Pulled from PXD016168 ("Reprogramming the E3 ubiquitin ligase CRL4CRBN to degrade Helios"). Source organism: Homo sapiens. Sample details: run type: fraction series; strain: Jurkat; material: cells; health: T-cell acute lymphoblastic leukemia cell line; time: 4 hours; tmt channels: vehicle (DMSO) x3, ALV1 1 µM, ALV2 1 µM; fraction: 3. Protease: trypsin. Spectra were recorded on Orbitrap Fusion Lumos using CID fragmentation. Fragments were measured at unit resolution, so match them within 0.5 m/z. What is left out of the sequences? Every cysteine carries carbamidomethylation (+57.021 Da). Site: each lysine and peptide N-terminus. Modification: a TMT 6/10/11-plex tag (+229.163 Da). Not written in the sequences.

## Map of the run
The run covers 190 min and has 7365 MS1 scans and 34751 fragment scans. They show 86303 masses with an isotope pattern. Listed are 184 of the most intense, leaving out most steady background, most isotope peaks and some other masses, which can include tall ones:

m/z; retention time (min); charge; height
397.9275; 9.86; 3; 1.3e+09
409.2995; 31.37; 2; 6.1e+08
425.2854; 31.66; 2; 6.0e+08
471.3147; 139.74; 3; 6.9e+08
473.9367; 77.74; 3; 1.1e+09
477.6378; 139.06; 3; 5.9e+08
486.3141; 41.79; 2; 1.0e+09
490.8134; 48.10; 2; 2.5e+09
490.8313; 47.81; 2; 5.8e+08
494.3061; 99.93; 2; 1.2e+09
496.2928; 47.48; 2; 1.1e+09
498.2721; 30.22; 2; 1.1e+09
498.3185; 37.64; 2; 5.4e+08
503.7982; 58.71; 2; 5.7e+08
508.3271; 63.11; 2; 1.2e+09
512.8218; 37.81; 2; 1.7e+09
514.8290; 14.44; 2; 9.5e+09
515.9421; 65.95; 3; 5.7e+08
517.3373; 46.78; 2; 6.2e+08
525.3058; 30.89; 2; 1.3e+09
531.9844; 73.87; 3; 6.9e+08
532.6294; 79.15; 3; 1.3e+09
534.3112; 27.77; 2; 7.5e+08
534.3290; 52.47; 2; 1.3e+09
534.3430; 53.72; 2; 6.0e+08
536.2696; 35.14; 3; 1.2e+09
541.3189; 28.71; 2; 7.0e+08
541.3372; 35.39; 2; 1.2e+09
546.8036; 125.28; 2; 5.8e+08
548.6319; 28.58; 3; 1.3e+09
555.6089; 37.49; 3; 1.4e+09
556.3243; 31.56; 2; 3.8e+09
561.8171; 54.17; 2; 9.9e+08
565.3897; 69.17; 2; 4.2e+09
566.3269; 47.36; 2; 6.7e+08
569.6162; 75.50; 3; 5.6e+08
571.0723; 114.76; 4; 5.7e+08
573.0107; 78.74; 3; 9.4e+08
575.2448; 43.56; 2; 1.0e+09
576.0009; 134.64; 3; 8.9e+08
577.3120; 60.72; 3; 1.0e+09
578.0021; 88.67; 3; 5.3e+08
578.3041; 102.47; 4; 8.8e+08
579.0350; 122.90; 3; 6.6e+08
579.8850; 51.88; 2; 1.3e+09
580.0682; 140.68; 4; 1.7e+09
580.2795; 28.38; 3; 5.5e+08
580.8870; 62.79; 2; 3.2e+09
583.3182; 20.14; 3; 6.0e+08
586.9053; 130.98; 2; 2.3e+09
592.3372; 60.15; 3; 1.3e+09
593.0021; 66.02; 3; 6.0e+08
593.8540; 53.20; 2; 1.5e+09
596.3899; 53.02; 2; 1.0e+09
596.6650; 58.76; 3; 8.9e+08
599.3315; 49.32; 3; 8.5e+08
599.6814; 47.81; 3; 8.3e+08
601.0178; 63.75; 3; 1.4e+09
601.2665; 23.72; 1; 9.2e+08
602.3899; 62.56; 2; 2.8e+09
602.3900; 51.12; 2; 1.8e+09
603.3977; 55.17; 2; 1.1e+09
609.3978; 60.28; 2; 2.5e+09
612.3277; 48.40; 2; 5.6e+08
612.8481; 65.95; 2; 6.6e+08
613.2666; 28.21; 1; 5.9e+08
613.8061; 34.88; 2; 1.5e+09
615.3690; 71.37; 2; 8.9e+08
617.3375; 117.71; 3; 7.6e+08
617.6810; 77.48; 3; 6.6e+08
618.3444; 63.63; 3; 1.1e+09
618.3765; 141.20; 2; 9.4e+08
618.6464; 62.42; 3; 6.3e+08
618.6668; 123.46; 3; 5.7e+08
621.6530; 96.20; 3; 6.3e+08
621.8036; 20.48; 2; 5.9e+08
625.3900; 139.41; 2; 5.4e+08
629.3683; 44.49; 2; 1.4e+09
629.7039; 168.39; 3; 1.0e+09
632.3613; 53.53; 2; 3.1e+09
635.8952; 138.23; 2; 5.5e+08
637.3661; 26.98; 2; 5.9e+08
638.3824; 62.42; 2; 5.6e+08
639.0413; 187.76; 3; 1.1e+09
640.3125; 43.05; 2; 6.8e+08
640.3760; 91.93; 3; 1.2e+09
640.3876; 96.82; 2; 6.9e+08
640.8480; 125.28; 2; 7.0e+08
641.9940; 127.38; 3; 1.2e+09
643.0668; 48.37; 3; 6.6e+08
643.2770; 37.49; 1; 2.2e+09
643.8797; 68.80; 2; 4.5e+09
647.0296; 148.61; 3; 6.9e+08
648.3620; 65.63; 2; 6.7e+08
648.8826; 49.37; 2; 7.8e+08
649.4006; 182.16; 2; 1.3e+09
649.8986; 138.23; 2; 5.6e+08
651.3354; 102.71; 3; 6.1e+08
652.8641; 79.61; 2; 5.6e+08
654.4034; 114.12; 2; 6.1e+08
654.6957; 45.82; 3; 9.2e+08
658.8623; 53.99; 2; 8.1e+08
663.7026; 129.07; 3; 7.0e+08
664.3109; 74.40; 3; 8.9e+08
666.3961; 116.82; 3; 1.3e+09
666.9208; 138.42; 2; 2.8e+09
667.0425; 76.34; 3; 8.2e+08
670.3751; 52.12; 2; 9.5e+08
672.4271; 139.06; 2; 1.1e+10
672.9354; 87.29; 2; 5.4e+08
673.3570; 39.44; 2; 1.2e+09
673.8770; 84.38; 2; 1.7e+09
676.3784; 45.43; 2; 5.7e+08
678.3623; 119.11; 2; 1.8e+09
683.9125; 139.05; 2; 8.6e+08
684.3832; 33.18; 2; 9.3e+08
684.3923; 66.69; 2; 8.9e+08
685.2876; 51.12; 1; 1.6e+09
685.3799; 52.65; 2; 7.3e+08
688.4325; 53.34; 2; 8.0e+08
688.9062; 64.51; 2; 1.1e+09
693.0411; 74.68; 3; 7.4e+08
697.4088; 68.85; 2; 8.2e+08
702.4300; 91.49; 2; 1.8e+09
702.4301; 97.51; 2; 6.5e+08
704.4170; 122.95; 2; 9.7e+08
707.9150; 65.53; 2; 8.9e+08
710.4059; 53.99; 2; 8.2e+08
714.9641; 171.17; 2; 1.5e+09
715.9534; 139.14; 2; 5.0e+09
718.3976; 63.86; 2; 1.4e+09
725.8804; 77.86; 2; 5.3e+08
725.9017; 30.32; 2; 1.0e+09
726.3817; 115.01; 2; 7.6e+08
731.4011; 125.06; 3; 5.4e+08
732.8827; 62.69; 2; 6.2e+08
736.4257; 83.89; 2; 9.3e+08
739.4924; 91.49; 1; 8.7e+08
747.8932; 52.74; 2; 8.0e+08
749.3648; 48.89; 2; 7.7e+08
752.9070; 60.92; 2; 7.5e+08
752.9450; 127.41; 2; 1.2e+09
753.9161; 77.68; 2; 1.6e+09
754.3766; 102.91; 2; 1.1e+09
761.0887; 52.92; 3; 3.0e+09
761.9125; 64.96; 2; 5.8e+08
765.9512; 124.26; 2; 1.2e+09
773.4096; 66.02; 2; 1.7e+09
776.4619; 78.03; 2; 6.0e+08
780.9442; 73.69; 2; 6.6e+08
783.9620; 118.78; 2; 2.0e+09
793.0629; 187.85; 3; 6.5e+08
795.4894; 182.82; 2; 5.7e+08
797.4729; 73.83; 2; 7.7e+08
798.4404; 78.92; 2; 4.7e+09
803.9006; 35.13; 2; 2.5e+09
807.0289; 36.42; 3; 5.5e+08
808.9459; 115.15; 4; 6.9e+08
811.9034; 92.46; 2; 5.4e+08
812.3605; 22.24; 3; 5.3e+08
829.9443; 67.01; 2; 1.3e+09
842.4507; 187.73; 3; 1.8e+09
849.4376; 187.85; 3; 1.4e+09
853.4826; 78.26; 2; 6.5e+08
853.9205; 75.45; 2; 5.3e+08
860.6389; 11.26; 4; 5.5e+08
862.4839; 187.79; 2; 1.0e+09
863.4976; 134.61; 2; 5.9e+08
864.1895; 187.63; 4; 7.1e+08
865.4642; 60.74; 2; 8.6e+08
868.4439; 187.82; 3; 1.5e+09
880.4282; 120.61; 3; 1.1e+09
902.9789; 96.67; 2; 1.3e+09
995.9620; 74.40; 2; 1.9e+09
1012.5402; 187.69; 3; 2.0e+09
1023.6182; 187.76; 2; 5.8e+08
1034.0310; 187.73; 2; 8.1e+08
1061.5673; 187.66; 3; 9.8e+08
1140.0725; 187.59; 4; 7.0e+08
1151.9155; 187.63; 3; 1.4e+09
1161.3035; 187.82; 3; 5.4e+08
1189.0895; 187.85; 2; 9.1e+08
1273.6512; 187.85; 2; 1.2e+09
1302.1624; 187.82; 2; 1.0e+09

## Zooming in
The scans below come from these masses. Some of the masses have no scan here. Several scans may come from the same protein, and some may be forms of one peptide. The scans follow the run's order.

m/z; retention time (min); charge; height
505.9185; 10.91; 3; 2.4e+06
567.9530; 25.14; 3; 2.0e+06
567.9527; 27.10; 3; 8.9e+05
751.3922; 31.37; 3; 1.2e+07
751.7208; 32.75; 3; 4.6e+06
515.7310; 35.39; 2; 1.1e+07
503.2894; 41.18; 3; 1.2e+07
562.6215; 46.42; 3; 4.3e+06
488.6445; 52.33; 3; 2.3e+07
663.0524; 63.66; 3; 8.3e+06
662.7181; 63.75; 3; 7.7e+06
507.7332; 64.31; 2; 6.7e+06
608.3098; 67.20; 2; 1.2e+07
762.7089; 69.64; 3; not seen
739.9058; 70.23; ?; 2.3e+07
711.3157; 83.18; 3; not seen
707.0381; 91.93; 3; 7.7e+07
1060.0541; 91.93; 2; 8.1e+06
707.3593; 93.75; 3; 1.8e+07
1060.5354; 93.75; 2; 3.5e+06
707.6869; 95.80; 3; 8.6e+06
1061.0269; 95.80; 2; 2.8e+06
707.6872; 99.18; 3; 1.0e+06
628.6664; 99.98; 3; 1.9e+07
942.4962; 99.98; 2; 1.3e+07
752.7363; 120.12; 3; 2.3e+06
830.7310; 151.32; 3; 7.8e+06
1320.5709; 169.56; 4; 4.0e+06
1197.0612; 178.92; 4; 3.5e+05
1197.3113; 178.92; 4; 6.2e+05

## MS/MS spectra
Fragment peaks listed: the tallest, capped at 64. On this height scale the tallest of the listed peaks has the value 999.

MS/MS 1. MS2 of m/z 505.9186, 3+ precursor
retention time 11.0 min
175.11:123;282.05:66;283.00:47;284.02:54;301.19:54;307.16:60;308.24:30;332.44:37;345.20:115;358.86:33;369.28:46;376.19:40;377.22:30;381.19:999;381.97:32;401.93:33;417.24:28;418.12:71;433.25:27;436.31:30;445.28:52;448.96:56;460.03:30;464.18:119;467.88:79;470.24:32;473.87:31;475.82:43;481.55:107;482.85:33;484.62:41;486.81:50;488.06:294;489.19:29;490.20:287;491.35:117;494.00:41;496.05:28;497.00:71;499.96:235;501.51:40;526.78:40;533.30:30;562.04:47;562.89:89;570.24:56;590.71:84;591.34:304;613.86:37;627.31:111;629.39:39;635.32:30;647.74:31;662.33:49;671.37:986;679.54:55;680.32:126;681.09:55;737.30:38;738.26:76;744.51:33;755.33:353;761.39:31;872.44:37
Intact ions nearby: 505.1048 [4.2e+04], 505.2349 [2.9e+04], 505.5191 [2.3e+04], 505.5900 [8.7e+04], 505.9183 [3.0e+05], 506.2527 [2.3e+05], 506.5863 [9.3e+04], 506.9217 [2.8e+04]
Call: RPYDQYSSDR, probability 99%
Protein: Chromodomain-helicase-DNA-binding protein 2 (CHD2, O14647)
Fragment ions: 175.11 [y1], 381.19 [b4^2], 464.18 [y4], 499.96 [prec-H2O^3], 627.31 [y5], 671.37 [b9^2], 755.33 [y6], 761.39 [b4]

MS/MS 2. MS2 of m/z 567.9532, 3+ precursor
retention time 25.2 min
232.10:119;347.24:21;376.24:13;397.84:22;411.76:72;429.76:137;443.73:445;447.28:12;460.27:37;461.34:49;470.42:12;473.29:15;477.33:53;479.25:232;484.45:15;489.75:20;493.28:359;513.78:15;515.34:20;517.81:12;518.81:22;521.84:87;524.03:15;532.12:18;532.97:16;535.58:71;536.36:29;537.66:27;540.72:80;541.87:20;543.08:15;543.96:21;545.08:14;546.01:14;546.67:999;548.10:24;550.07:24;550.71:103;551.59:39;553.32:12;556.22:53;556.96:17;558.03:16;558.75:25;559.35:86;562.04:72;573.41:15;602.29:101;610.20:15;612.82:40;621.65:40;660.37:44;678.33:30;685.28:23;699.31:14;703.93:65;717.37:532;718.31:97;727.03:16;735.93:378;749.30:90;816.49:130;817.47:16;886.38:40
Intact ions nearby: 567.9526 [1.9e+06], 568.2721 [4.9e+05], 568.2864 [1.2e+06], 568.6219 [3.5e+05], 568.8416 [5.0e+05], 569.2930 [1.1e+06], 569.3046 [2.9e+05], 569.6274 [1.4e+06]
Call: ENEM[Oxidation]HVGSLLN[Deamidated]GR, probability 99%
Protein: AT-rich interactive domain-containing protein 2 (ARID2, Q68CP9)
Fragment ions: 232.10 [y2], 347.24 [y3], 443.73 [b5^2], 460.27 [y4], 477.33 [y9^2], 493.28 [b6^2], 521.84 [b7^2], 550.71 [y10^2], 602.29 [b3], 612.82 [b9-H2O^2], 660.37 [y6], 678.33 [b10^2], 717.37 [y7], 718.31 [y7 iso1], 735.93 [b11^2], 749.30 [b4], 816.49 [y8], 817.47 [y8 iso1], 886.38 [b5]

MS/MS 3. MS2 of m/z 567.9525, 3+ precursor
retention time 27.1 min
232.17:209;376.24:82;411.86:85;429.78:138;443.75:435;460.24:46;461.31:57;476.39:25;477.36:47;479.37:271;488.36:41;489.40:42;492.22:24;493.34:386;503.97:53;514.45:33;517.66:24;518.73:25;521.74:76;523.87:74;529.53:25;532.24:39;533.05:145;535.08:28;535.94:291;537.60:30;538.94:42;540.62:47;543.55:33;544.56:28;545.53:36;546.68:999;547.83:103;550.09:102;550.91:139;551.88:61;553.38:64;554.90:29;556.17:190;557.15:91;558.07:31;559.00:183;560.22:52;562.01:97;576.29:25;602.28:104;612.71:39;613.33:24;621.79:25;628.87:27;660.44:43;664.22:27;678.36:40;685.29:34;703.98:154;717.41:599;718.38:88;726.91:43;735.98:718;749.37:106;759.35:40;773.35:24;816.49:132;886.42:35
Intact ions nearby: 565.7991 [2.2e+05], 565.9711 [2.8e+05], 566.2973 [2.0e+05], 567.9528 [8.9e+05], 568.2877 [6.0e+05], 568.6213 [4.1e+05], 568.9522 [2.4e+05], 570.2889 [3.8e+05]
Same precursor as scan 2, but 2 min later. The peaks in common include that scan's b11^2, y2, y4, y6, y7, y8, y9^2 and y10^2.
Call: ENEM[Oxidation]HVGSLLN[Deamidated]GR, probability 99%
Protein: AT-rich interactive domain-containing protein 2 (ARID2, Q68CP9)
Fragment ions: 232.17 [y2], 443.75 [b5^2], 460.24 [y4], 477.36 [y9^2], 493.34 [b6^2], 521.74 [b7^2], 550.91 [y10^2], 562.01 [prec-H2O^3], 602.28 [b3], 621.79 [b9^2], 660.44 [y6], 678.36 [b10^2], 717.41 [y7], 718.38 [y7 iso1], 735.98 [b11^2], 749.37 [b4], 816.49 [y8], 886.42 [b5]

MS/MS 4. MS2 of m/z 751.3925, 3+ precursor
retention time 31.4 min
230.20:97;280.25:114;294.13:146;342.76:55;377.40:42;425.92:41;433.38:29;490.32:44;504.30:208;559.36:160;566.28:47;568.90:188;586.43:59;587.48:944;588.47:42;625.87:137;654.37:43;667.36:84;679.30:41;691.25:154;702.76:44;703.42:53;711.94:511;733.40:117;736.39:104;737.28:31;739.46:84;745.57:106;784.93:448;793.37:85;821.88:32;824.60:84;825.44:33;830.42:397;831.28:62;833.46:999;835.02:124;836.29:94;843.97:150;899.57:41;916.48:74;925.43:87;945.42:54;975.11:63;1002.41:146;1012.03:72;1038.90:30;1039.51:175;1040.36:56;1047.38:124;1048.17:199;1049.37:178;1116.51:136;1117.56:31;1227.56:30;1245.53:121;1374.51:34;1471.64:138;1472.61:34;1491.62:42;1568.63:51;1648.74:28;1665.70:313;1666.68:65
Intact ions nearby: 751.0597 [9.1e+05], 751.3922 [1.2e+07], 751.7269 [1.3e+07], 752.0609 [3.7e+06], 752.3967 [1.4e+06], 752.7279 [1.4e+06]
Call: KPPPEENGDYTYVER, probability 99%
Protein: Alpha-ketoglutarate-dependent dioxygenase alkB homolog 3 (ALKBH3, Q96Q83)
Fragment ions: 294.13 [b1^2], 342.76 [b2^2], 504.30 [b5^2], 566.28 [y4], 568.90 [b6^2], 587.48 [b1], 588.47 [b1 iso1], 625.87 [b7^2], 654.37 [b8^2], 667.36 [y5], 711.94 [b9^2], 736.39 [y12^2], 745.57 [prec-H2O^3], 784.93 [y13^2], 793.37 [b10^2], 824.60 [y14-H2O^2], 830.42 [y6], 831.28 [y6 iso1], 833.46 [y14^2], 835.02 [b11-H2O^2], 843.97 [b11^2], 916.48 [b12-H2O^2], 925.43 [b12^2], 945.42 [y7], 975.11 [b13^2], 1002.41 [y8], 1039.51 [b14^2], 1116.51 [y9], 1117.56 [y9 iso1], 1227.56 [y10-H2O], 1245.53 [y10], 1374.51 [y11], 1471.64 [y12], 1472.61 [y12 iso1], 1568.63 [y13], 1648.74 [y14-NH3], 1665.70 [y14], 1666.68 [y14 iso1]

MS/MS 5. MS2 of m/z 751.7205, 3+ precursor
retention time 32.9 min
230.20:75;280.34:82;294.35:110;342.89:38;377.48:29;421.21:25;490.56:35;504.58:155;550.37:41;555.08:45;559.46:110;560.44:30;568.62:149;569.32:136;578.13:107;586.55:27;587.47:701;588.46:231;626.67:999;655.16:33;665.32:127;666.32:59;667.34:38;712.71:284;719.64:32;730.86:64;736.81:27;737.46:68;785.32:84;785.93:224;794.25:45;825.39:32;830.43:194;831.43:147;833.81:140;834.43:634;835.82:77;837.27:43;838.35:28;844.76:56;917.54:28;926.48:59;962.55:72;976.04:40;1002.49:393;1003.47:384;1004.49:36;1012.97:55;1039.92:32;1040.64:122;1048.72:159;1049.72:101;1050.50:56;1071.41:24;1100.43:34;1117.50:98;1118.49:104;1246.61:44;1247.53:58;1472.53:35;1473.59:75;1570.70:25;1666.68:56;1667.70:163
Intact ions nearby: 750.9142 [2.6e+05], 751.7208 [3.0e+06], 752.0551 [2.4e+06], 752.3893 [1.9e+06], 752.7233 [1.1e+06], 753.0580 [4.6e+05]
Compared with scan 4, this peptide measures about 0.98 Da heavier. Recurring here: that scan's b2^2, b5^2, b6^2, b14^2, y6, y8, y12^2 and y14^2.
Call: KPPPEEN[Deamidated]GDYTYVER, probability 99%
Protein: Alpha-ketoglutarate-dependent dioxygenase alkB homolog 3 (ALKBH3, Q96Q83)
Fragment ions: 294.35 [b1^2], 342.89 [b2^2], 504.58 [b5^2], 550.37 [y9-H2O^2], 559.46 [y9^2 or a1], 569.32 [b6^2], 587.47 [b1], 588.46 [b1 iso1], 626.67 [b7^2], 655.16 [b8^2], 712.71 [b9^2], 736.81 [y12^2], 794.25 [b10^2], 830.43 [y6], 833.81 [y14^2], 844.76 [b11^2], 1002.49 [y8], 1039.92 [b14^2], 1117.50 [y9], 1246.61 [y10], 1472.53 [y12], 1666.68 [y14]

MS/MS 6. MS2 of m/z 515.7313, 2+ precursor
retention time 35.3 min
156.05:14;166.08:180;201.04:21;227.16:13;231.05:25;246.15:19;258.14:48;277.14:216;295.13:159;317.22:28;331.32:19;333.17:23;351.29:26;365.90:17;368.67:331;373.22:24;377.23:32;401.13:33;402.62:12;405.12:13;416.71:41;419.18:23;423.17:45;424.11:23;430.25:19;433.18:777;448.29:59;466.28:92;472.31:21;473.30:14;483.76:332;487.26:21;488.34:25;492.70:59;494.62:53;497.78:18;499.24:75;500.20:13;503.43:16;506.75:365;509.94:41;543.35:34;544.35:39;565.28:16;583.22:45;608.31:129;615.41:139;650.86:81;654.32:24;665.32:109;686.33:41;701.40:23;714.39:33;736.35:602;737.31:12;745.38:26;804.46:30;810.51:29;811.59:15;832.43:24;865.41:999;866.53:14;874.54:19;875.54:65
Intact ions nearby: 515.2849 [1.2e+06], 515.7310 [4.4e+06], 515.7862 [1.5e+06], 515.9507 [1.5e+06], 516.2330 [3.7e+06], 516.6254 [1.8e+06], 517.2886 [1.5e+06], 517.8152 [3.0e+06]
Call: M[Oxidation]ACGAEF, probability 99%
Protein: Protein RCC2 (RCC2, Q9P258)
Fragment ions: 166.08 [y1], 277.14 [y2-H2O], 295.13 [y2], 377.23 [b1], 423.17 [y4], 448.29 [b2], 506.75 [prec-H2O^2], 583.22 [y5], 608.31 [b3], 654.32 [y6], 665.32 [b4], 736.35 [b5], 737.31 [b5 iso1], 865.41 [b6], 866.53 [b6 iso1]

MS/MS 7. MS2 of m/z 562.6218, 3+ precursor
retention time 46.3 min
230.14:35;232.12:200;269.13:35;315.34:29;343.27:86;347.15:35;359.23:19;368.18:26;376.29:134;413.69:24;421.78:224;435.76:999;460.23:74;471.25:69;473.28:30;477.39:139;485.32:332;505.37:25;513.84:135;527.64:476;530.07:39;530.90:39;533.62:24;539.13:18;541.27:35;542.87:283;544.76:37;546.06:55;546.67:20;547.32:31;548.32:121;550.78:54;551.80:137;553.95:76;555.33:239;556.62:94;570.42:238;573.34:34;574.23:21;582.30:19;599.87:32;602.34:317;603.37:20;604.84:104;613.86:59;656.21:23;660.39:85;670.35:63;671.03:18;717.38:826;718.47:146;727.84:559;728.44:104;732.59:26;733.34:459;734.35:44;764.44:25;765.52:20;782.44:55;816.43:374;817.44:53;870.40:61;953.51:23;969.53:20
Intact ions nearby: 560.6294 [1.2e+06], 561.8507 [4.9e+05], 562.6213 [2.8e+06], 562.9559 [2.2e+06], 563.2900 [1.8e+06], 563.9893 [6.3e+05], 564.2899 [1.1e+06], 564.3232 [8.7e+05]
Relative to scan 3, the neutral mass is about 15.99 Da lighter. The peaks in common include that scan's b3, y2, y4, y6, y7, y8 and y9^2. Moved by the same mass, divided by the ion's charge: scan 3's b4 to 733.34, b5 to 870.40, b5^2 to 435.76, b6^2 to 485.32, b7^2 to 513.84.
Call: ENEMHVGSLLN[Deamidated]GR, probability 99%
Protein: AT-rich interactive domain-containing protein 2 (ARID2, Q68CP9)
Fragment ions: 232.12 [y2], 347.15 [y3], 359.23 [b1], 435.76 [b5^2], 460.23 [y4], 473.28 [b2], 477.39 [y9^2], 485.32 [b6^2], 513.84 [b7^2], 542.87 [y10^2], 548.32 [b8-H2O^2], 555.33 [y5-H2O], 556.62 [prec-H2O^3], 573.34 [y5], 602.34 [b3], 603.37 [b3 iso1], 604.84 [b9-H2O^2], 613.86 [b9^2], 660.39 [y6], 670.35 [b10^2], 717.38 [y7], 718.47 [y7 iso1], 727.84 [b11^2], 733.34 [b4], 734.35 [b4 iso1], 816.43 [y8], 817.44 [y8 iso1], 870.40 [b5], 953.51 [y9], 969.53 [b6]

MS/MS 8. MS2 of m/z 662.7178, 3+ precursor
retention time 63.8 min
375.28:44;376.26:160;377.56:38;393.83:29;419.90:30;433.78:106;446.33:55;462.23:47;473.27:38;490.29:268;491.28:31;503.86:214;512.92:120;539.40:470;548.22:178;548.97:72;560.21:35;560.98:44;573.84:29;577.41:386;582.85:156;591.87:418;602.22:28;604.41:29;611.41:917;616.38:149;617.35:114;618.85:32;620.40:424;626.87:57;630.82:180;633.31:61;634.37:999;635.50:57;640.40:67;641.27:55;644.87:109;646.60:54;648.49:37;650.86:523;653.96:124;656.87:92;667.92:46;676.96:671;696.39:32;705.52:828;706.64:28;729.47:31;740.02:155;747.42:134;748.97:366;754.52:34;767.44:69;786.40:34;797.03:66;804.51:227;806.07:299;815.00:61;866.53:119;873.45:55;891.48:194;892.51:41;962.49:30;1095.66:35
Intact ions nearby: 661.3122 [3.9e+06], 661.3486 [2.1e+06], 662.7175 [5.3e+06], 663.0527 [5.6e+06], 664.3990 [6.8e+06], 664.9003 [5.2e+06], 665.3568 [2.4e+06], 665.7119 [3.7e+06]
Call: SHLSLVGTASGLGSNK, probability 99%
Protein: Ataxin-7-like protein 3 (ATXN7L3, Q14CW9)
Fragment ions: 376.26 [y1], 433.78 [b6^2], 462.23 [b7^2], 490.29 [y2], 491.28 [y2 iso1], 503.86 [b8-H2O^2], 512.92 [b8^2], 539.40 [a3 or b9-H2O^2], 548.22 [b9^2], 560.98 [y10^2], 577.41 [y3], 582.85 [b10-H2O^2], 591.87 [b10^2], 611.41 [b11-H2O^2], 616.38 [y4-H2O], 620.40 [b11^2], 634.37 [y4], 635.50 [y4 iso1], 656.87 [prec-H2O^3], 676.96 [b12^2], 705.52 [b13^2], 729.47 [y5-H2O], 740.02 [b14-H2O^2], 747.42 [y5], 748.97 [b14^2], 767.44 [b5], 786.40 [y6-H2O], 804.51 [y6], 806.07 [b15^2], 866.53 [b6], 873.45 [y7-H2O], 891.48 [y7], 892.51 [y7 iso1], 962.49 [y8], 1095.66 [b9]

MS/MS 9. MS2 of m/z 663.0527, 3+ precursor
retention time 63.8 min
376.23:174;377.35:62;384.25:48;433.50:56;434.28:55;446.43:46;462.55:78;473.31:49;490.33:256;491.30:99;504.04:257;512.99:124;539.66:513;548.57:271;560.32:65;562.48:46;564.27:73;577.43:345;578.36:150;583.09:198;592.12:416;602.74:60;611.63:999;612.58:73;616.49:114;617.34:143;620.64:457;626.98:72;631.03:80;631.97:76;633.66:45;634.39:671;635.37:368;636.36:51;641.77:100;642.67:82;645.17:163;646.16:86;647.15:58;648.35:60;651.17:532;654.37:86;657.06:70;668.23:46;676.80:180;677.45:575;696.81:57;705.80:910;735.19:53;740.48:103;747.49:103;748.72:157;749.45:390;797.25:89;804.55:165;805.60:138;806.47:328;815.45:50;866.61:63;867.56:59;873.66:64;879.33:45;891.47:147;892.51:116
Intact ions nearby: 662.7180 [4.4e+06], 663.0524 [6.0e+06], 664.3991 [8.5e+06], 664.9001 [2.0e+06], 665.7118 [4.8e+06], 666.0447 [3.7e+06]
Call: SHLSLVGTASGLGSNK as its M+1 isotope, probability 99%
Protein: Ataxin-7-like protein 3 (ATXN7L3, Q14CW9)
Fragment ions: 376.23 [y1], 377.35 [y1 iso1], 490.33 [y2], 491.30 [y2 iso1], 504.04 [b8-H2O^2], 512.99 [b8^2], 548.57 [b9^2], 577.43 [y3], 578.36 [y3 iso1], 592.12 [b10^2], 617.34 [y4-NH3], 620.64 [b11^2], 634.39 [y4], 635.37 [y4 iso1], 654.37 [b4], 676.80 [b12^2], 705.80 [b13^2], 747.49 [y5], 804.55 [y6], 866.61 [b6], 891.47 [y7]

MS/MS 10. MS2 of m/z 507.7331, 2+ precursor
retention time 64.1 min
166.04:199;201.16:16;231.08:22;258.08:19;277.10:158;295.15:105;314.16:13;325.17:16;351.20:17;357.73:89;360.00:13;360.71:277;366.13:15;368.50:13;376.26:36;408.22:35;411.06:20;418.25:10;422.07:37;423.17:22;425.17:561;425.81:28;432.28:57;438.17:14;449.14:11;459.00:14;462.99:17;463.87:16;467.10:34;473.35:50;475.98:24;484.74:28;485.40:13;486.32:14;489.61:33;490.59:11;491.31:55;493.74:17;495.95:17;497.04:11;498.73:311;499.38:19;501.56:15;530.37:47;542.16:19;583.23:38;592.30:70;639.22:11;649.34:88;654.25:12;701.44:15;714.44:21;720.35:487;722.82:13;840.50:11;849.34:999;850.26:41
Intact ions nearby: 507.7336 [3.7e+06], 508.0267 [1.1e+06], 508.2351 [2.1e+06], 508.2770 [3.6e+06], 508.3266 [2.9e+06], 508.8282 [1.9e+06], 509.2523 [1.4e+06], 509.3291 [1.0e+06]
Relative to scan 6, the neutral mass is about 16.00 Da lighter. Recurring here: that scan's y1, y2 and y5. Moved by the same mass: that scan's b2 to 432.28, b3 to 592.30, b4 to 649.34, b5 to 720.35, b6 to 849.34.
Call: MACGAEF, probability 99%
Protein: Protein RCC2 (RCC2, Q9P258)
Fragment ions: 166.04 [y1], 277.10 [y2-H2O], 295.15 [y2], 432.28 [b2], 498.73 [prec-H2O^2], 583.23 [y5], 592.30 [b3], 649.34 [b4], 720.35 [b5], 849.34 [b6], 850.26 [b6 iso1]

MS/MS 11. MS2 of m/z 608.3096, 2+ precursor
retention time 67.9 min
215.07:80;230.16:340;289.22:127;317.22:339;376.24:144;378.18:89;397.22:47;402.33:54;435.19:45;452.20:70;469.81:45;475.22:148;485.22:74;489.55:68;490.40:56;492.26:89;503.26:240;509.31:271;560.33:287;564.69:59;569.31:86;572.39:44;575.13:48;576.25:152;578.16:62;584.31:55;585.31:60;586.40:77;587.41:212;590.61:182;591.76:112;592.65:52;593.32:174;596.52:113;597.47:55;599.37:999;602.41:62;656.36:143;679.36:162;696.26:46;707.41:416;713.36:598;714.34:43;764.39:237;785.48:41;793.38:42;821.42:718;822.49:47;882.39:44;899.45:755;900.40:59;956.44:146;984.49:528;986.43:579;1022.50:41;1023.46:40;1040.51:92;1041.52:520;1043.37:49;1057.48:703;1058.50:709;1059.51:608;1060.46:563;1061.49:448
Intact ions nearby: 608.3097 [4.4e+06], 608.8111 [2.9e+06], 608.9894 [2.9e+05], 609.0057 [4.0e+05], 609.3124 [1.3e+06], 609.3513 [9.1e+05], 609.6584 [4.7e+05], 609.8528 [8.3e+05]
Call: SWGFGGYGR, probability 99%
Protein: Protein RCC2 (RCC2, Q9P258)
Fragment ions: 215.07 [y2-NH3], 289.22 [a1], 317.22 [b1], 378.18 [y3-NH3], 435.19 [y4-NH3], 452.20 [y4], 475.22 [a2], 485.22 [b2-H2O], 492.26 [y5-NH3], 503.26 [b2], 509.31 [y5], 560.33 [b3], 599.37 [prec-H2O^2], 656.36 [y6], 679.36 [a4], 696.26 [y7-NH3], 707.41 [b4], 713.36 [y7], 714.34 [y7 iso1], 764.39 [b5], 821.42 [b6], 822.49 [b6 iso1], 882.39 [y8-NH3], 899.45 [y8], 900.40 [y8 iso1], 984.49 [b7], 1041.52 [b8]

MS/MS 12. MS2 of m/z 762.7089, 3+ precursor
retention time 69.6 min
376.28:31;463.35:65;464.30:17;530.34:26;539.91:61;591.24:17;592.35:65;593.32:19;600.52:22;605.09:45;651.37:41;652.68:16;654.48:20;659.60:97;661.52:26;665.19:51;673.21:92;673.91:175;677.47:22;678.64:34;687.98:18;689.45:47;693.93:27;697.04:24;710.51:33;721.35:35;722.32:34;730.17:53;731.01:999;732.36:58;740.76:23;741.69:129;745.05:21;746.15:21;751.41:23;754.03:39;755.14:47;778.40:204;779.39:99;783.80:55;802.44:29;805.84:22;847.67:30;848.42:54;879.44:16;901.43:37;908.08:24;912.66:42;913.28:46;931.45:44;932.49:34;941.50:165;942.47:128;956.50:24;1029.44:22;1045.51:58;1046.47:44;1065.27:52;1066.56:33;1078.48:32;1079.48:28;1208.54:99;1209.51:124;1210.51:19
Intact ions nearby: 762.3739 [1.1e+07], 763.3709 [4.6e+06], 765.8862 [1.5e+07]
Call: GICELENYHYGEESK, probability 99%
Protein: Cyclin-dependent kinase 2-interacting protein (CINP, Q9BW66)
Fragment ions: 376.28 [y1], 463.35 [y2], 464.30 [y2 iso1], 539.91 [y7^2], 592.35 [y3], 593.32 [y3 iso1], 673.21 [b9^2], 689.45 [b4], 721.35 [y4], 778.40 [y5], 779.39 [y5 iso1], 802.44 [b5], 931.45 [b6], 941.50 [y6], 1045.51 [b7], 1046.47 [b7 iso1], 1078.48 [y7], 1208.54 [b8]

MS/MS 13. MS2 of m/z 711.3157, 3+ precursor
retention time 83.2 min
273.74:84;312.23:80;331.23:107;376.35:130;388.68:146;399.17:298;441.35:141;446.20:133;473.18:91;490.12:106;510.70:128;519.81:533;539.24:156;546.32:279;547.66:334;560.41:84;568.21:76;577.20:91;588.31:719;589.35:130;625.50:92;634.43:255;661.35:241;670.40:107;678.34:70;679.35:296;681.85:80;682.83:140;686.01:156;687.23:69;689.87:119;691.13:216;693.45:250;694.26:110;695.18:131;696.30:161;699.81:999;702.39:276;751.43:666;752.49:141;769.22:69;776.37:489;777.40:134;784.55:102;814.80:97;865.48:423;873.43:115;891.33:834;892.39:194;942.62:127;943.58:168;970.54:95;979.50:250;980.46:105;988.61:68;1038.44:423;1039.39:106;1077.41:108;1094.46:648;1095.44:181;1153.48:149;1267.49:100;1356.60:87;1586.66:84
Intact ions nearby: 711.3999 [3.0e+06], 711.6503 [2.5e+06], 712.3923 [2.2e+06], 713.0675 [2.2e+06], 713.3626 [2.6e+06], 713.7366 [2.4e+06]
Call: PNFYNNDFDDDFSHR, probability 99%
Protein: Deoxynucleotidyltransferase terminal-interacting protein 2 (DNTTIP2, Q5QJE6)
Fragment ions: 273.74 [y4^2], 312.23 [y2], 331.23 [y5^2], 376.35 [b4^2], 388.68 [y6^2], 399.17 [y3], 441.35 [b2], 446.20 [y7^2], 510.70 [y8-H2O^2], 519.81 [y8^2], 546.32 [y4], 547.66 [b7^2], 560.41 [a3], 568.21 [y9-H2O^2], 577.20 [y9^2], 588.31 [b3], 589.35 [b3 iso1], 625.50 [y10-H2O^2], 634.43 [y10^2], 661.35 [y5], 751.43 [b4], 752.49 [b4 iso1], 776.37 [y6], 777.40 [y6 iso1], 865.48 [b5], 891.33 [y7], 892.39 [y7 iso1], 970.54 [b14-H2O^2], 979.50 [b6], 980.46 [b6 iso1], 1038.44 [y8], 1039.39 [y8 iso1], 1094.46 [b7], 1095.44 [b7 iso1], 1153.48 [y9], 1267.49 [y10], 1356.60 [b9], 1586.66 [b11]

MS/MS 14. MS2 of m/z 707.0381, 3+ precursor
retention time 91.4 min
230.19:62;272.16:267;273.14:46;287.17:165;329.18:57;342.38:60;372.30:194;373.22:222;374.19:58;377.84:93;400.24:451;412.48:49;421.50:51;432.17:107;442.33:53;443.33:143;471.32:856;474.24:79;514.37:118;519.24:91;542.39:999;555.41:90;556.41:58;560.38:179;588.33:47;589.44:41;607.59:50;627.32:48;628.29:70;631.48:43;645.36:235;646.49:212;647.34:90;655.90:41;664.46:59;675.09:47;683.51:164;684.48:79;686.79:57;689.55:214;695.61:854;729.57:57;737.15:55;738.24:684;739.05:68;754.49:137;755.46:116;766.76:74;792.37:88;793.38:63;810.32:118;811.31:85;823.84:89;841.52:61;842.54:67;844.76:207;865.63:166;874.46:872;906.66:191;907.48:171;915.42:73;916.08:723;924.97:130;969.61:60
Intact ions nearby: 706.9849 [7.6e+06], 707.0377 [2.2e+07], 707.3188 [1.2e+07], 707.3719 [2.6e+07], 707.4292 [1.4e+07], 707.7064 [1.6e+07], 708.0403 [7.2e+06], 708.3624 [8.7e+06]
Call: VLLQASQDENFGNTTPR, probability 90%
Protein: Nuclear pore complex protein Nup107 (NUP107, P57740)
Fragment ions: 272.16 [y2], 329.18 [b1], 373.22 [y3], 374.19 [y3 iso1], 442.33 [b2], 474.24 [y4], 555.41 [b3], 588.33 [y5], 627.32 [y6-H2O], 628.29 [y6-NH3], 645.36 [y6], 664.46 [b10^2], 683.51 [b4 or y12^2], 738.24 [b11^2], 754.49 [b5], 792.37 [y7], 823.84 [b13^2], 841.52 [b6], 924.97 [b15^2], 969.61 [b7]

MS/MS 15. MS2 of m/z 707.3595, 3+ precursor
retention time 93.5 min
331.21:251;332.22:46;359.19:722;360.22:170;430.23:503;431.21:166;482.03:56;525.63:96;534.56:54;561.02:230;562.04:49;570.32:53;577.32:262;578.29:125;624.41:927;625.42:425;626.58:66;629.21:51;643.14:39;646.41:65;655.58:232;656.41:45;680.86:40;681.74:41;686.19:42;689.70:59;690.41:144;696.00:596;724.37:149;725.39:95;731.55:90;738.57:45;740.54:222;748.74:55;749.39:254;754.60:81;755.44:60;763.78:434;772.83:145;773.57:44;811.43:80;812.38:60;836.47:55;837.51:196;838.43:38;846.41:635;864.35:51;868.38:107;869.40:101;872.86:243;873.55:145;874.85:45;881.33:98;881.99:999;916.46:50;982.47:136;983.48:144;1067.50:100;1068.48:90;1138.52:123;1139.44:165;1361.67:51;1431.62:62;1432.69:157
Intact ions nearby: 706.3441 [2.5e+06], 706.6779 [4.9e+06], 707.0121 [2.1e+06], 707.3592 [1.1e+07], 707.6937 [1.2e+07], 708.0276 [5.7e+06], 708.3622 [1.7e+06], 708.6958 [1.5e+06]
Call: TPPVPDSGSANGSFFAPSR, probability 99%
Protein: Mid1-interacting protein 1 (MID1IP1, Q9NPA3)
Fragment ions: 331.21 [b1], 359.19 [y3], 360.22 [y3 iso1], 430.23 [y4], 431.21 [y4 iso1], 534.56 [b9^2], 561.02 [b10-H2O^2], 577.32 [y5], 578.29 [y5 iso1], 624.41 [b4], 625.42 [b4 iso1], 646.41 [b12-H2O^2], 655.58 [b12^2], 724.37 [y6], 748.74 [y15^2], 772.83 [b14^2], 811.43 [y7], 836.47 [b6], 846.41 [b15^2], 868.38 [y8], 881.33 [b16^2], 982.47 [y9], 1067.50 [b9], 1138.52 [b10]

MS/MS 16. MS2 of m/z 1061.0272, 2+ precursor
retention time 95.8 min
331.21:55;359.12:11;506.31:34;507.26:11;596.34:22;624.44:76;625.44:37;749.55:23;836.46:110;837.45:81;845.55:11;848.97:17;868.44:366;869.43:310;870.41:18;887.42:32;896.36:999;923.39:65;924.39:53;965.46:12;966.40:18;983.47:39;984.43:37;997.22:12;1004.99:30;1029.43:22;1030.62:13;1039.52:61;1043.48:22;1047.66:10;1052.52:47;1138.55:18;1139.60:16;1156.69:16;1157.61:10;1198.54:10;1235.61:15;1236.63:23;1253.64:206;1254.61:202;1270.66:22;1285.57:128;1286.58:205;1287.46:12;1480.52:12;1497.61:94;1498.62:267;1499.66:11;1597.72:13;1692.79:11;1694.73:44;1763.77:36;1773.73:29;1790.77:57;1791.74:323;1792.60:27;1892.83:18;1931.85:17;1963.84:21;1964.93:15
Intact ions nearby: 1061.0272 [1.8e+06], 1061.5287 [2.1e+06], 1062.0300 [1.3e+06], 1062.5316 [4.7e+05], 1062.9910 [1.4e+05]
Relative to scan 15, this peptide measures about 0.98 Da heavier. The peaks in common include scan 15's b1, b4, b6, b10 and y8.
Call: TPPVPDSGSAN[Deamidated]GSFFAPSR, probability 90%
Protein: Mid1-interacting protein 1 (MID1IP1, Q9NPA3)
Fragment ions: 331.21 [b1], 596.34 [a4], 624.44 [b4], 625.44 [b4 iso1], 749.55 [y15^2], 836.46 [b6], 868.44 [y8], 896.36 [y18^2], 923.39 [b7], 965.46 [y9-H2O], 983.47 [y9], 1039.52 [a9], 1138.55 [b10], 1139.60 [b10 iso1], 1235.61 [b11-H2O], 1236.63 [b11-NH3], 1253.64 [b11], 1254.61 [b11 iso1], 1285.57 [y13], 1497.61 [y15], 1773.73 [y18-NH3], 1790.77 [y18]

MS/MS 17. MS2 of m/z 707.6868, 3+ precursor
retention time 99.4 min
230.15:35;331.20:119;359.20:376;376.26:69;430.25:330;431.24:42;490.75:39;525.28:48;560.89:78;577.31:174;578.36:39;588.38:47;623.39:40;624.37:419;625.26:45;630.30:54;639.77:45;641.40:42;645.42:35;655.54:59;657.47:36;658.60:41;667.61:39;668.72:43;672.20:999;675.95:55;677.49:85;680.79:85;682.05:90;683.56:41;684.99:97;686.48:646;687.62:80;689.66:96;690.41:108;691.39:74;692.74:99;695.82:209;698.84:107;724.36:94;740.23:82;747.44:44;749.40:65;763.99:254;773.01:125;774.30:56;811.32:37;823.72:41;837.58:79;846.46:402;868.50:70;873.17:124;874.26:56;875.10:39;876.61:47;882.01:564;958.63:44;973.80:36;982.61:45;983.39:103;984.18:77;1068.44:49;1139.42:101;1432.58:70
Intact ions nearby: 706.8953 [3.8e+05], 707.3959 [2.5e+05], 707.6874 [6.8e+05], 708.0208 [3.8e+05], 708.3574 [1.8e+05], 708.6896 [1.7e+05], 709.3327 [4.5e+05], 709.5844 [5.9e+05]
Call: TPPVPDSGSAN[Deamidated]GSFFAPSR, probability 45%
Protein: Mid1-interacting protein 1 (MID1IP1, Q9NPA3), if the peptide is right
Fragment ions: 331.20 [b1], 359.20 [y3], 430.25 [y4], 431.24 [y4 iso1], 525.28 [b3], 560.89 [b10-H2O^2], 577.31 [y5], 578.36 [y5 iso1], 624.37 [b4], 625.26 [b4 iso1], 690.41 [b13-H2O^2], 724.36 [y6], 740.23 [y15-H2O^2], 749.40 [y15^2], 763.99 [b14-H2O^2], 773.01 [b14^2], 811.32 [y7], 837.58 [b15-H2O^2], 846.46 [b15^2], 868.50 [y8], 873.17 [b16-H2O^2], 882.01 [b16^2], 983.39 [y9]

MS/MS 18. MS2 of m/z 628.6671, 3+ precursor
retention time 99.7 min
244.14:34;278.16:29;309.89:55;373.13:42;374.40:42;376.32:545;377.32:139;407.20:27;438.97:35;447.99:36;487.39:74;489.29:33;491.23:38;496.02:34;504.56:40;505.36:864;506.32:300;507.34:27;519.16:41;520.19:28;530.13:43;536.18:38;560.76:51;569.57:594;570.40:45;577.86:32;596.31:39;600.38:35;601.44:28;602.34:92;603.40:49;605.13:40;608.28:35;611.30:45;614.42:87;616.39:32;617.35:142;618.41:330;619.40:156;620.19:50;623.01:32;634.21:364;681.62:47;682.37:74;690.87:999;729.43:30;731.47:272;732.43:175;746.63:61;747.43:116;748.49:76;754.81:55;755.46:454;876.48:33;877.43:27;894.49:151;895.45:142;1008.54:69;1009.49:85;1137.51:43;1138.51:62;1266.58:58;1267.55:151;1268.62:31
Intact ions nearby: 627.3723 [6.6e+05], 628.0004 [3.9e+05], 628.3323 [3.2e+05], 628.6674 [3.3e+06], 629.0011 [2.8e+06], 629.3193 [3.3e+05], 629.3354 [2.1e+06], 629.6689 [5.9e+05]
Call: VCLEYNEELEK, probability 99%
Protein: Cyclin-dependent kinase 2-interacting protein (CINP, Q9BW66)
Fragment ions: 374.40 [y4^2], 376.32 [y1], 377.32 [y1 iso1], 489.29 [b2], 505.36 [y2], 506.32 [y2 iso1], 569.57 [b7^2], 600.38 [y3-H2O], 602.34 [b3], 603.40 [b3 iso1], 618.41 [y3], 619.40 [y3 iso1], 634.21 [b8^2], 729.43 [y4-H2O], 731.47 [b4], 747.43 [y4], 894.49 [b5], 1008.54 [b6], 1137.51 [b7], 1266.58 [b8]

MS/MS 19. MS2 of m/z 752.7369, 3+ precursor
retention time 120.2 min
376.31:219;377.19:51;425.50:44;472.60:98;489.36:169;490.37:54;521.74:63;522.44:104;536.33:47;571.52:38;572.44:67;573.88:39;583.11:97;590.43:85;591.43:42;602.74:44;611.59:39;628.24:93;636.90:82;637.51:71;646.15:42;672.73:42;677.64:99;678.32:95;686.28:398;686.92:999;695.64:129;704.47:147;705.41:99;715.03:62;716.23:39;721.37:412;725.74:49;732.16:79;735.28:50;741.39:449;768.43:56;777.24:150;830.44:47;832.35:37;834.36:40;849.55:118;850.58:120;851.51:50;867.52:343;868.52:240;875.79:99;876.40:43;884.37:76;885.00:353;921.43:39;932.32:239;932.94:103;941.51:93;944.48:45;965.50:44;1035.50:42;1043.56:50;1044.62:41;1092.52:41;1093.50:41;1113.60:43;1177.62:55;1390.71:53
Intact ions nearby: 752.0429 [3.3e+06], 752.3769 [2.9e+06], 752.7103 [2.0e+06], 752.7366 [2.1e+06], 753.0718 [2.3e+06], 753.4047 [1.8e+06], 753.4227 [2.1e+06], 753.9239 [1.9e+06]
Call: VNFDSENGPTVYNTLK, probability 95%
Protein: Protein tyrosine phosphatase domain-containing protein 1 (PTPDC1, A2A3K4)
Fragment ions: 376.31 [y1], 377.19 [y1 iso1], 489.36 [y2], 490.37 [y2 iso1], 573.88 [y8-H2O^2], 583.11 [y8^2], 590.43 [y3], 591.43 [y3 iso1], 611.59 [y9^2], 636.90 [b10-H2O^2], 686.28 [b11-H2O^2], 695.64 [b11^2], 704.47 [y4], 777.24 [b12^2], 849.55 [y5-H2O], 850.58 [y5-NH3], 851.51 [y5-NH3 iso1], 867.52 [y5], 868.52 [y5 iso1], 884.37 [b14^2], 921.43 [b6], 1035.50 [b7], 1092.52 [b8]

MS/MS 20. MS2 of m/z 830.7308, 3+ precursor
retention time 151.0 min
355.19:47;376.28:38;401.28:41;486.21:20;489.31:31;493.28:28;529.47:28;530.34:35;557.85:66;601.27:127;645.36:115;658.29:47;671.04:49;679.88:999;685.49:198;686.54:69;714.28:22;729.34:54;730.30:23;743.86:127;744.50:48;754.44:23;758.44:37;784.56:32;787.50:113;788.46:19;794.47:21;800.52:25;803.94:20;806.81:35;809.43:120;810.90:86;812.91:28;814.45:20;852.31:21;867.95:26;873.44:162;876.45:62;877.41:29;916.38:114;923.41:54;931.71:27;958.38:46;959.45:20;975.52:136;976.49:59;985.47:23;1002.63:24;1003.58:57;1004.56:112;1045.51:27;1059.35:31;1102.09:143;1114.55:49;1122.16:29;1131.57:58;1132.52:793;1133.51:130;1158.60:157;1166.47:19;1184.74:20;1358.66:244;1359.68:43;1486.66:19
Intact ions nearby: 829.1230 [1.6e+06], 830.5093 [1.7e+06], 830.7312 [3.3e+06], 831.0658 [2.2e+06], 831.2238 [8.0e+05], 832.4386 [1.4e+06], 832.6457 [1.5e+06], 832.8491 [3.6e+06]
Call: ELEGEESEPQEMDIDEILR, probability 99%
Protein: Chromodomain-helicase-DNA-binding protein 2 (CHD2, O14647)
Fragment ions: 401.28 [y3], 530.34 [y4], 601.27 [b3], 645.36 [y5], 658.29 [b4], 679.88 [y11^2], 743.86 [b11^2], 744.50 [y12^2], 758.44 [y6], 787.50 [b5], 788.46 [b5 iso1], 800.52 [b12-H2O^2], 809.43 [b12^2], 852.31 [y14^2], 873.44 [y7], 916.38 [b6], 923.41 [b14^2], 975.52 [a7], 985.47 [b7-H2O], 1003.58 [b7], 1004.56 [y8], 1045.51 [b16^2], 1102.09 [b17^2], 1114.55 [b8-H2O], 1132.52 [b8], 1158.60 [b18^2], 1358.66 [y11], 1359.68 [y11 iso1], 1486.66 [b11]

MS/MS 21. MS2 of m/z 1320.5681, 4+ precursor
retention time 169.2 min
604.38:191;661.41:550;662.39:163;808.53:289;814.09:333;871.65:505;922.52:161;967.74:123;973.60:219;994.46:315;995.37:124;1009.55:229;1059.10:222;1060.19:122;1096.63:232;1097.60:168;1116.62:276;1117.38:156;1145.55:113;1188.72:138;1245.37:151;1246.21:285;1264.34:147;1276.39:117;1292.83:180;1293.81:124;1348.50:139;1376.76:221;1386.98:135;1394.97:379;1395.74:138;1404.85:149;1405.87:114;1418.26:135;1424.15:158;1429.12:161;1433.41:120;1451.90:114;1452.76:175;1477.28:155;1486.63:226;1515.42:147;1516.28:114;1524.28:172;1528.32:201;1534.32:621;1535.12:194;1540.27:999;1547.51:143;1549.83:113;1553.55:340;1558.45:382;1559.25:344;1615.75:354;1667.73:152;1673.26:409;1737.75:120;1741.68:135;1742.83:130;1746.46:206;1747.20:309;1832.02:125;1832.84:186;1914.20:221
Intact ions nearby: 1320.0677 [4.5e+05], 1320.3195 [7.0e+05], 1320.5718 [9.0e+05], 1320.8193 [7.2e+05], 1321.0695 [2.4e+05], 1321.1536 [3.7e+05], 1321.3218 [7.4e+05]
Call: unassigned

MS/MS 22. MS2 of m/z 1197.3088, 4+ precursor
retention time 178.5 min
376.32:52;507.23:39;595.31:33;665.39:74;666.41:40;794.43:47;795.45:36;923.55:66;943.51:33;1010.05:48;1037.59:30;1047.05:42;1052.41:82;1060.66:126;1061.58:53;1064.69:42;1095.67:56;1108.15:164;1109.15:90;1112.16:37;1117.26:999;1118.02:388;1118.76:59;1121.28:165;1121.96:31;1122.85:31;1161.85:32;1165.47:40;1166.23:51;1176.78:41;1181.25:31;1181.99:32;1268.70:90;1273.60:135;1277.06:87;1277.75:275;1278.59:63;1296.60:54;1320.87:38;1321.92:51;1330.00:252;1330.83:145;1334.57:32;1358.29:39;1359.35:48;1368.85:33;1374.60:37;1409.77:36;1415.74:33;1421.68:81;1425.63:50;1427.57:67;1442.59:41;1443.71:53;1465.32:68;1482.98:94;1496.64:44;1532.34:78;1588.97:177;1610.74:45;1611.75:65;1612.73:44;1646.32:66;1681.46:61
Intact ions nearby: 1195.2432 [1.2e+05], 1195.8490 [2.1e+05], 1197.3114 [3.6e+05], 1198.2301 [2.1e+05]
Call: VASTMTDGANTMIEHDDTLPSQ[Deamidated]LGTM[Oxidation]VINAEDEEEEGTMK, probability 60%; else VASTMTDGANTMIEHDDTLPSQLGTM[Oxidation]VINAEDEEEEGTMK as its M+1 isotope, probability 15%; else VASTMTDGAN[Deamidated]TMIEHDDTLPSQLGTM[Oxidation]VINAEDEEEEGTMK, probability 10%; else VASTMTDGANTMIEHDDTLPSQLGTM[Oxidation]VIN[Deamidated]AEDEEEEGTMK, probability 5%
Protein: Serine/threonine-protein kinase 4 (STK4, Q13043)
Fragment ions, assuming the first: 376.32 [y1], 507.23 [y2], 665.39 [y4], 666.41 [y4 iso1], 794.43 [y5], 923.55 [y6], 1010.05 [b17^2], 1052.41 [y7], 1060.66 [b18^2], 1064.69 [y17^2], 1108.15 [b19-H2O^2], 1117.26 [b19^2], 1121.28 [y18^2], 1165.47 [b20^2], 1268.70 [y21-H2O^2], 1273.60 [b22^2], 1277.75 [y21^2], 1296.60 [y9], 1330.00 [b23^2], 1409.77 [b12], 1425.63 [y10], 1482.98 [b26^2], 1496.64 [y11], 1532.34 [b27^2], 1588.97 [b28^2], 1610.74 [y12], 1681.46 [b30^2]

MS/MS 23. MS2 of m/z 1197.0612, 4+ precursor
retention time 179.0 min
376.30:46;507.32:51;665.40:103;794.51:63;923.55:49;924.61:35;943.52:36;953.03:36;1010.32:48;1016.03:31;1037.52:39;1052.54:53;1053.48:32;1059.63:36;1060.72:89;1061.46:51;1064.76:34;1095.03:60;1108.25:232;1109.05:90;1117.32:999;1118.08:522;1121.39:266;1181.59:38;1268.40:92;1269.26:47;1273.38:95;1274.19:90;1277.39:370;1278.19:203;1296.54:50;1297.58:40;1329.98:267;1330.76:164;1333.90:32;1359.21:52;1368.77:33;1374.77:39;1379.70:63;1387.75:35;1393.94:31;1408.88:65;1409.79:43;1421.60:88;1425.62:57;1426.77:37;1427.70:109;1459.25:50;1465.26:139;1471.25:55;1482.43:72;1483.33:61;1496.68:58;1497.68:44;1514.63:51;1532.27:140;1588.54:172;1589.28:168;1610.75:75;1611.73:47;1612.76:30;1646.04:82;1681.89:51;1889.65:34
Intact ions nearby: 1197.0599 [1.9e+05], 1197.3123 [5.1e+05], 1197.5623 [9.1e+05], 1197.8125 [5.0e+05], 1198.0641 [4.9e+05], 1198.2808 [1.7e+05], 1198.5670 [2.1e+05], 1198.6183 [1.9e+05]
Call: VASTMTDGANTMIEHDDTLPSQLGTM[Oxidation]VINAEDEEEEGTMK, probability 98%
Protein: Serine/threonine-protein kinase 4 (STK4, Q13043)
Fragment ions: 376.30 [y1], 507.32 [y2], 665.40 [y4], 794.51 [y5], 923.55 [y6], 924.61 [y6 iso1], 1052.54 [y7], 1053.48 [y7 iso1], 1060.72 [b18^2], 1064.76 [y17^2], 1108.25 [b19-H2O^2], 1117.32 [b19^2], 1121.39 [y18^2], 1181.59 [y8], 1268.40 [y21-H2O^2], 1273.38 [b22^2], 1277.39 [y21^2], 1296.54 [y9], 1297.58 [y9 iso1], 1329.98 [b23^2], 1333.90 [y22^2], 1408.88 [b25^2], 1425.62 [y10], 1426.77 [y10 iso1], 1482.43 [b26^2], 1496.68 [y11], 1497.68 [y11 iso1], 1588.54 [b28^2], 1610.75 [y12], 1611.73 [y12 iso1]

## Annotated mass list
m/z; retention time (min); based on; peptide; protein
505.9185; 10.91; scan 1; RPYDQYSSDR; CHD2
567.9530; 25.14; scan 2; ENEM[Oxidation]HVGSLLN[Deamidated]GR; ARID2
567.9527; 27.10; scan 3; ENEM[Oxidation]HVGSLLN[Deamidated]GR; ARID2
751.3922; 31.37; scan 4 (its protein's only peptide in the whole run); KPPPEENGDYTYVER; ALKBH3 (rests on one peptide)
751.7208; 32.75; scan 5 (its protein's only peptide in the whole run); KPPPEEN[Deamidated]GDYTYVER; ALKBH3 (rests on one peptide)
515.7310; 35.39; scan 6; M[Oxidation]ACGAEF; RCC2
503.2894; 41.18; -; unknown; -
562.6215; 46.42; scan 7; ENEMHVGSLLN[Deamidated]GR; ARID2
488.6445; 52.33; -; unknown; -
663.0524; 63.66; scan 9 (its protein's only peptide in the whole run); SHLSLVGTASGLGSNK as its M+1 isotope; ATXN7L3 (rests on one peptide)
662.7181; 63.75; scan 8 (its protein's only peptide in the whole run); SHLSLVGTASGLGSNK; ATXN7L3 (rests on one peptide)
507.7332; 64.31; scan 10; MACGAEF; RCC2
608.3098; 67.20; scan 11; SWGFGGYGR; RCC2
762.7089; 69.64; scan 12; GICELENYHYGEESK; CINP
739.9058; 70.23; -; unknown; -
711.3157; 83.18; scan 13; PNFYNNDFDDDFSHR; DNTTIP2
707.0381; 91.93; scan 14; VLLQASQDENFGNTTPR; NUP107
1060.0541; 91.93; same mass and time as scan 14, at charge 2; VLLQASQDENFGNTTPR; NUP107
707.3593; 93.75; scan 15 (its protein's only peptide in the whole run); TPPVPDSGSANGSFFAPSR; MID1IP1 (rests on one peptide)
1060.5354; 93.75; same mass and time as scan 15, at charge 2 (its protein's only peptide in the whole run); TPPVPDSGSANGSFFAPSR; MID1IP1 (rests on one peptide)
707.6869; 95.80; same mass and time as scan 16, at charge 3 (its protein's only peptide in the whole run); TPPVPDSGSAN[Deamidated]GSFFAPSR; MID1IP1 (rests on one peptide)
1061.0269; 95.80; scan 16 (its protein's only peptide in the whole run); TPPVPDSGSAN[Deamidated]GSFFAPSR; MID1IP1 (rests on one peptide)
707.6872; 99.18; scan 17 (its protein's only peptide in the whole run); TPPVPDSGSAN[Deamidated]GSFFAPSR (only a guess); MID1IP1, if the peptide is right (rests on one peptide)
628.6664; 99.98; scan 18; VCLEYNEELEK; CINP
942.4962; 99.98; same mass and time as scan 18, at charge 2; VCLEYNEELEK; CINP
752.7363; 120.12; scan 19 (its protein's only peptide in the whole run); VNFDSENGPTVYNTLK; PTPDC1 (rests on one peptide)
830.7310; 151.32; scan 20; ELEGEESEPQEMDIDEILR; CHD2
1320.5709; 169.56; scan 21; unknown; -
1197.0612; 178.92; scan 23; VASTMTDGANTMIEHDDTLPSQLGTM[Oxidation]VINAEDEEEEGTMK; STK4
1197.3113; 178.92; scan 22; VASTMTDGANTMIEHDDTLPSQ[Deamidated]LGTM[Oxidation]VINAEDEEEEGTMK (modification uncertain); STK4

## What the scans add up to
- Scans 1 and 20: 2 peptides of Chromodomain-helicase-DNA-binding protein 2 (CHD2, O14647). These scans cover residues 982-1000 and 1698-1707 of its 1828 residues.
- Scans 6, 10 and 11: 2 peptides of Protein RCC2 (RCC2, Q9P258). These scans cover residues 259-265 and 353-361 of its 522 residues.
- Scans 12 and 18: 2 peptides of Cyclin-dependent kinase 2-interacting protein (CINP, Q9BW66). These scans cover residues 80-90 and 118-132 of its 212 residues.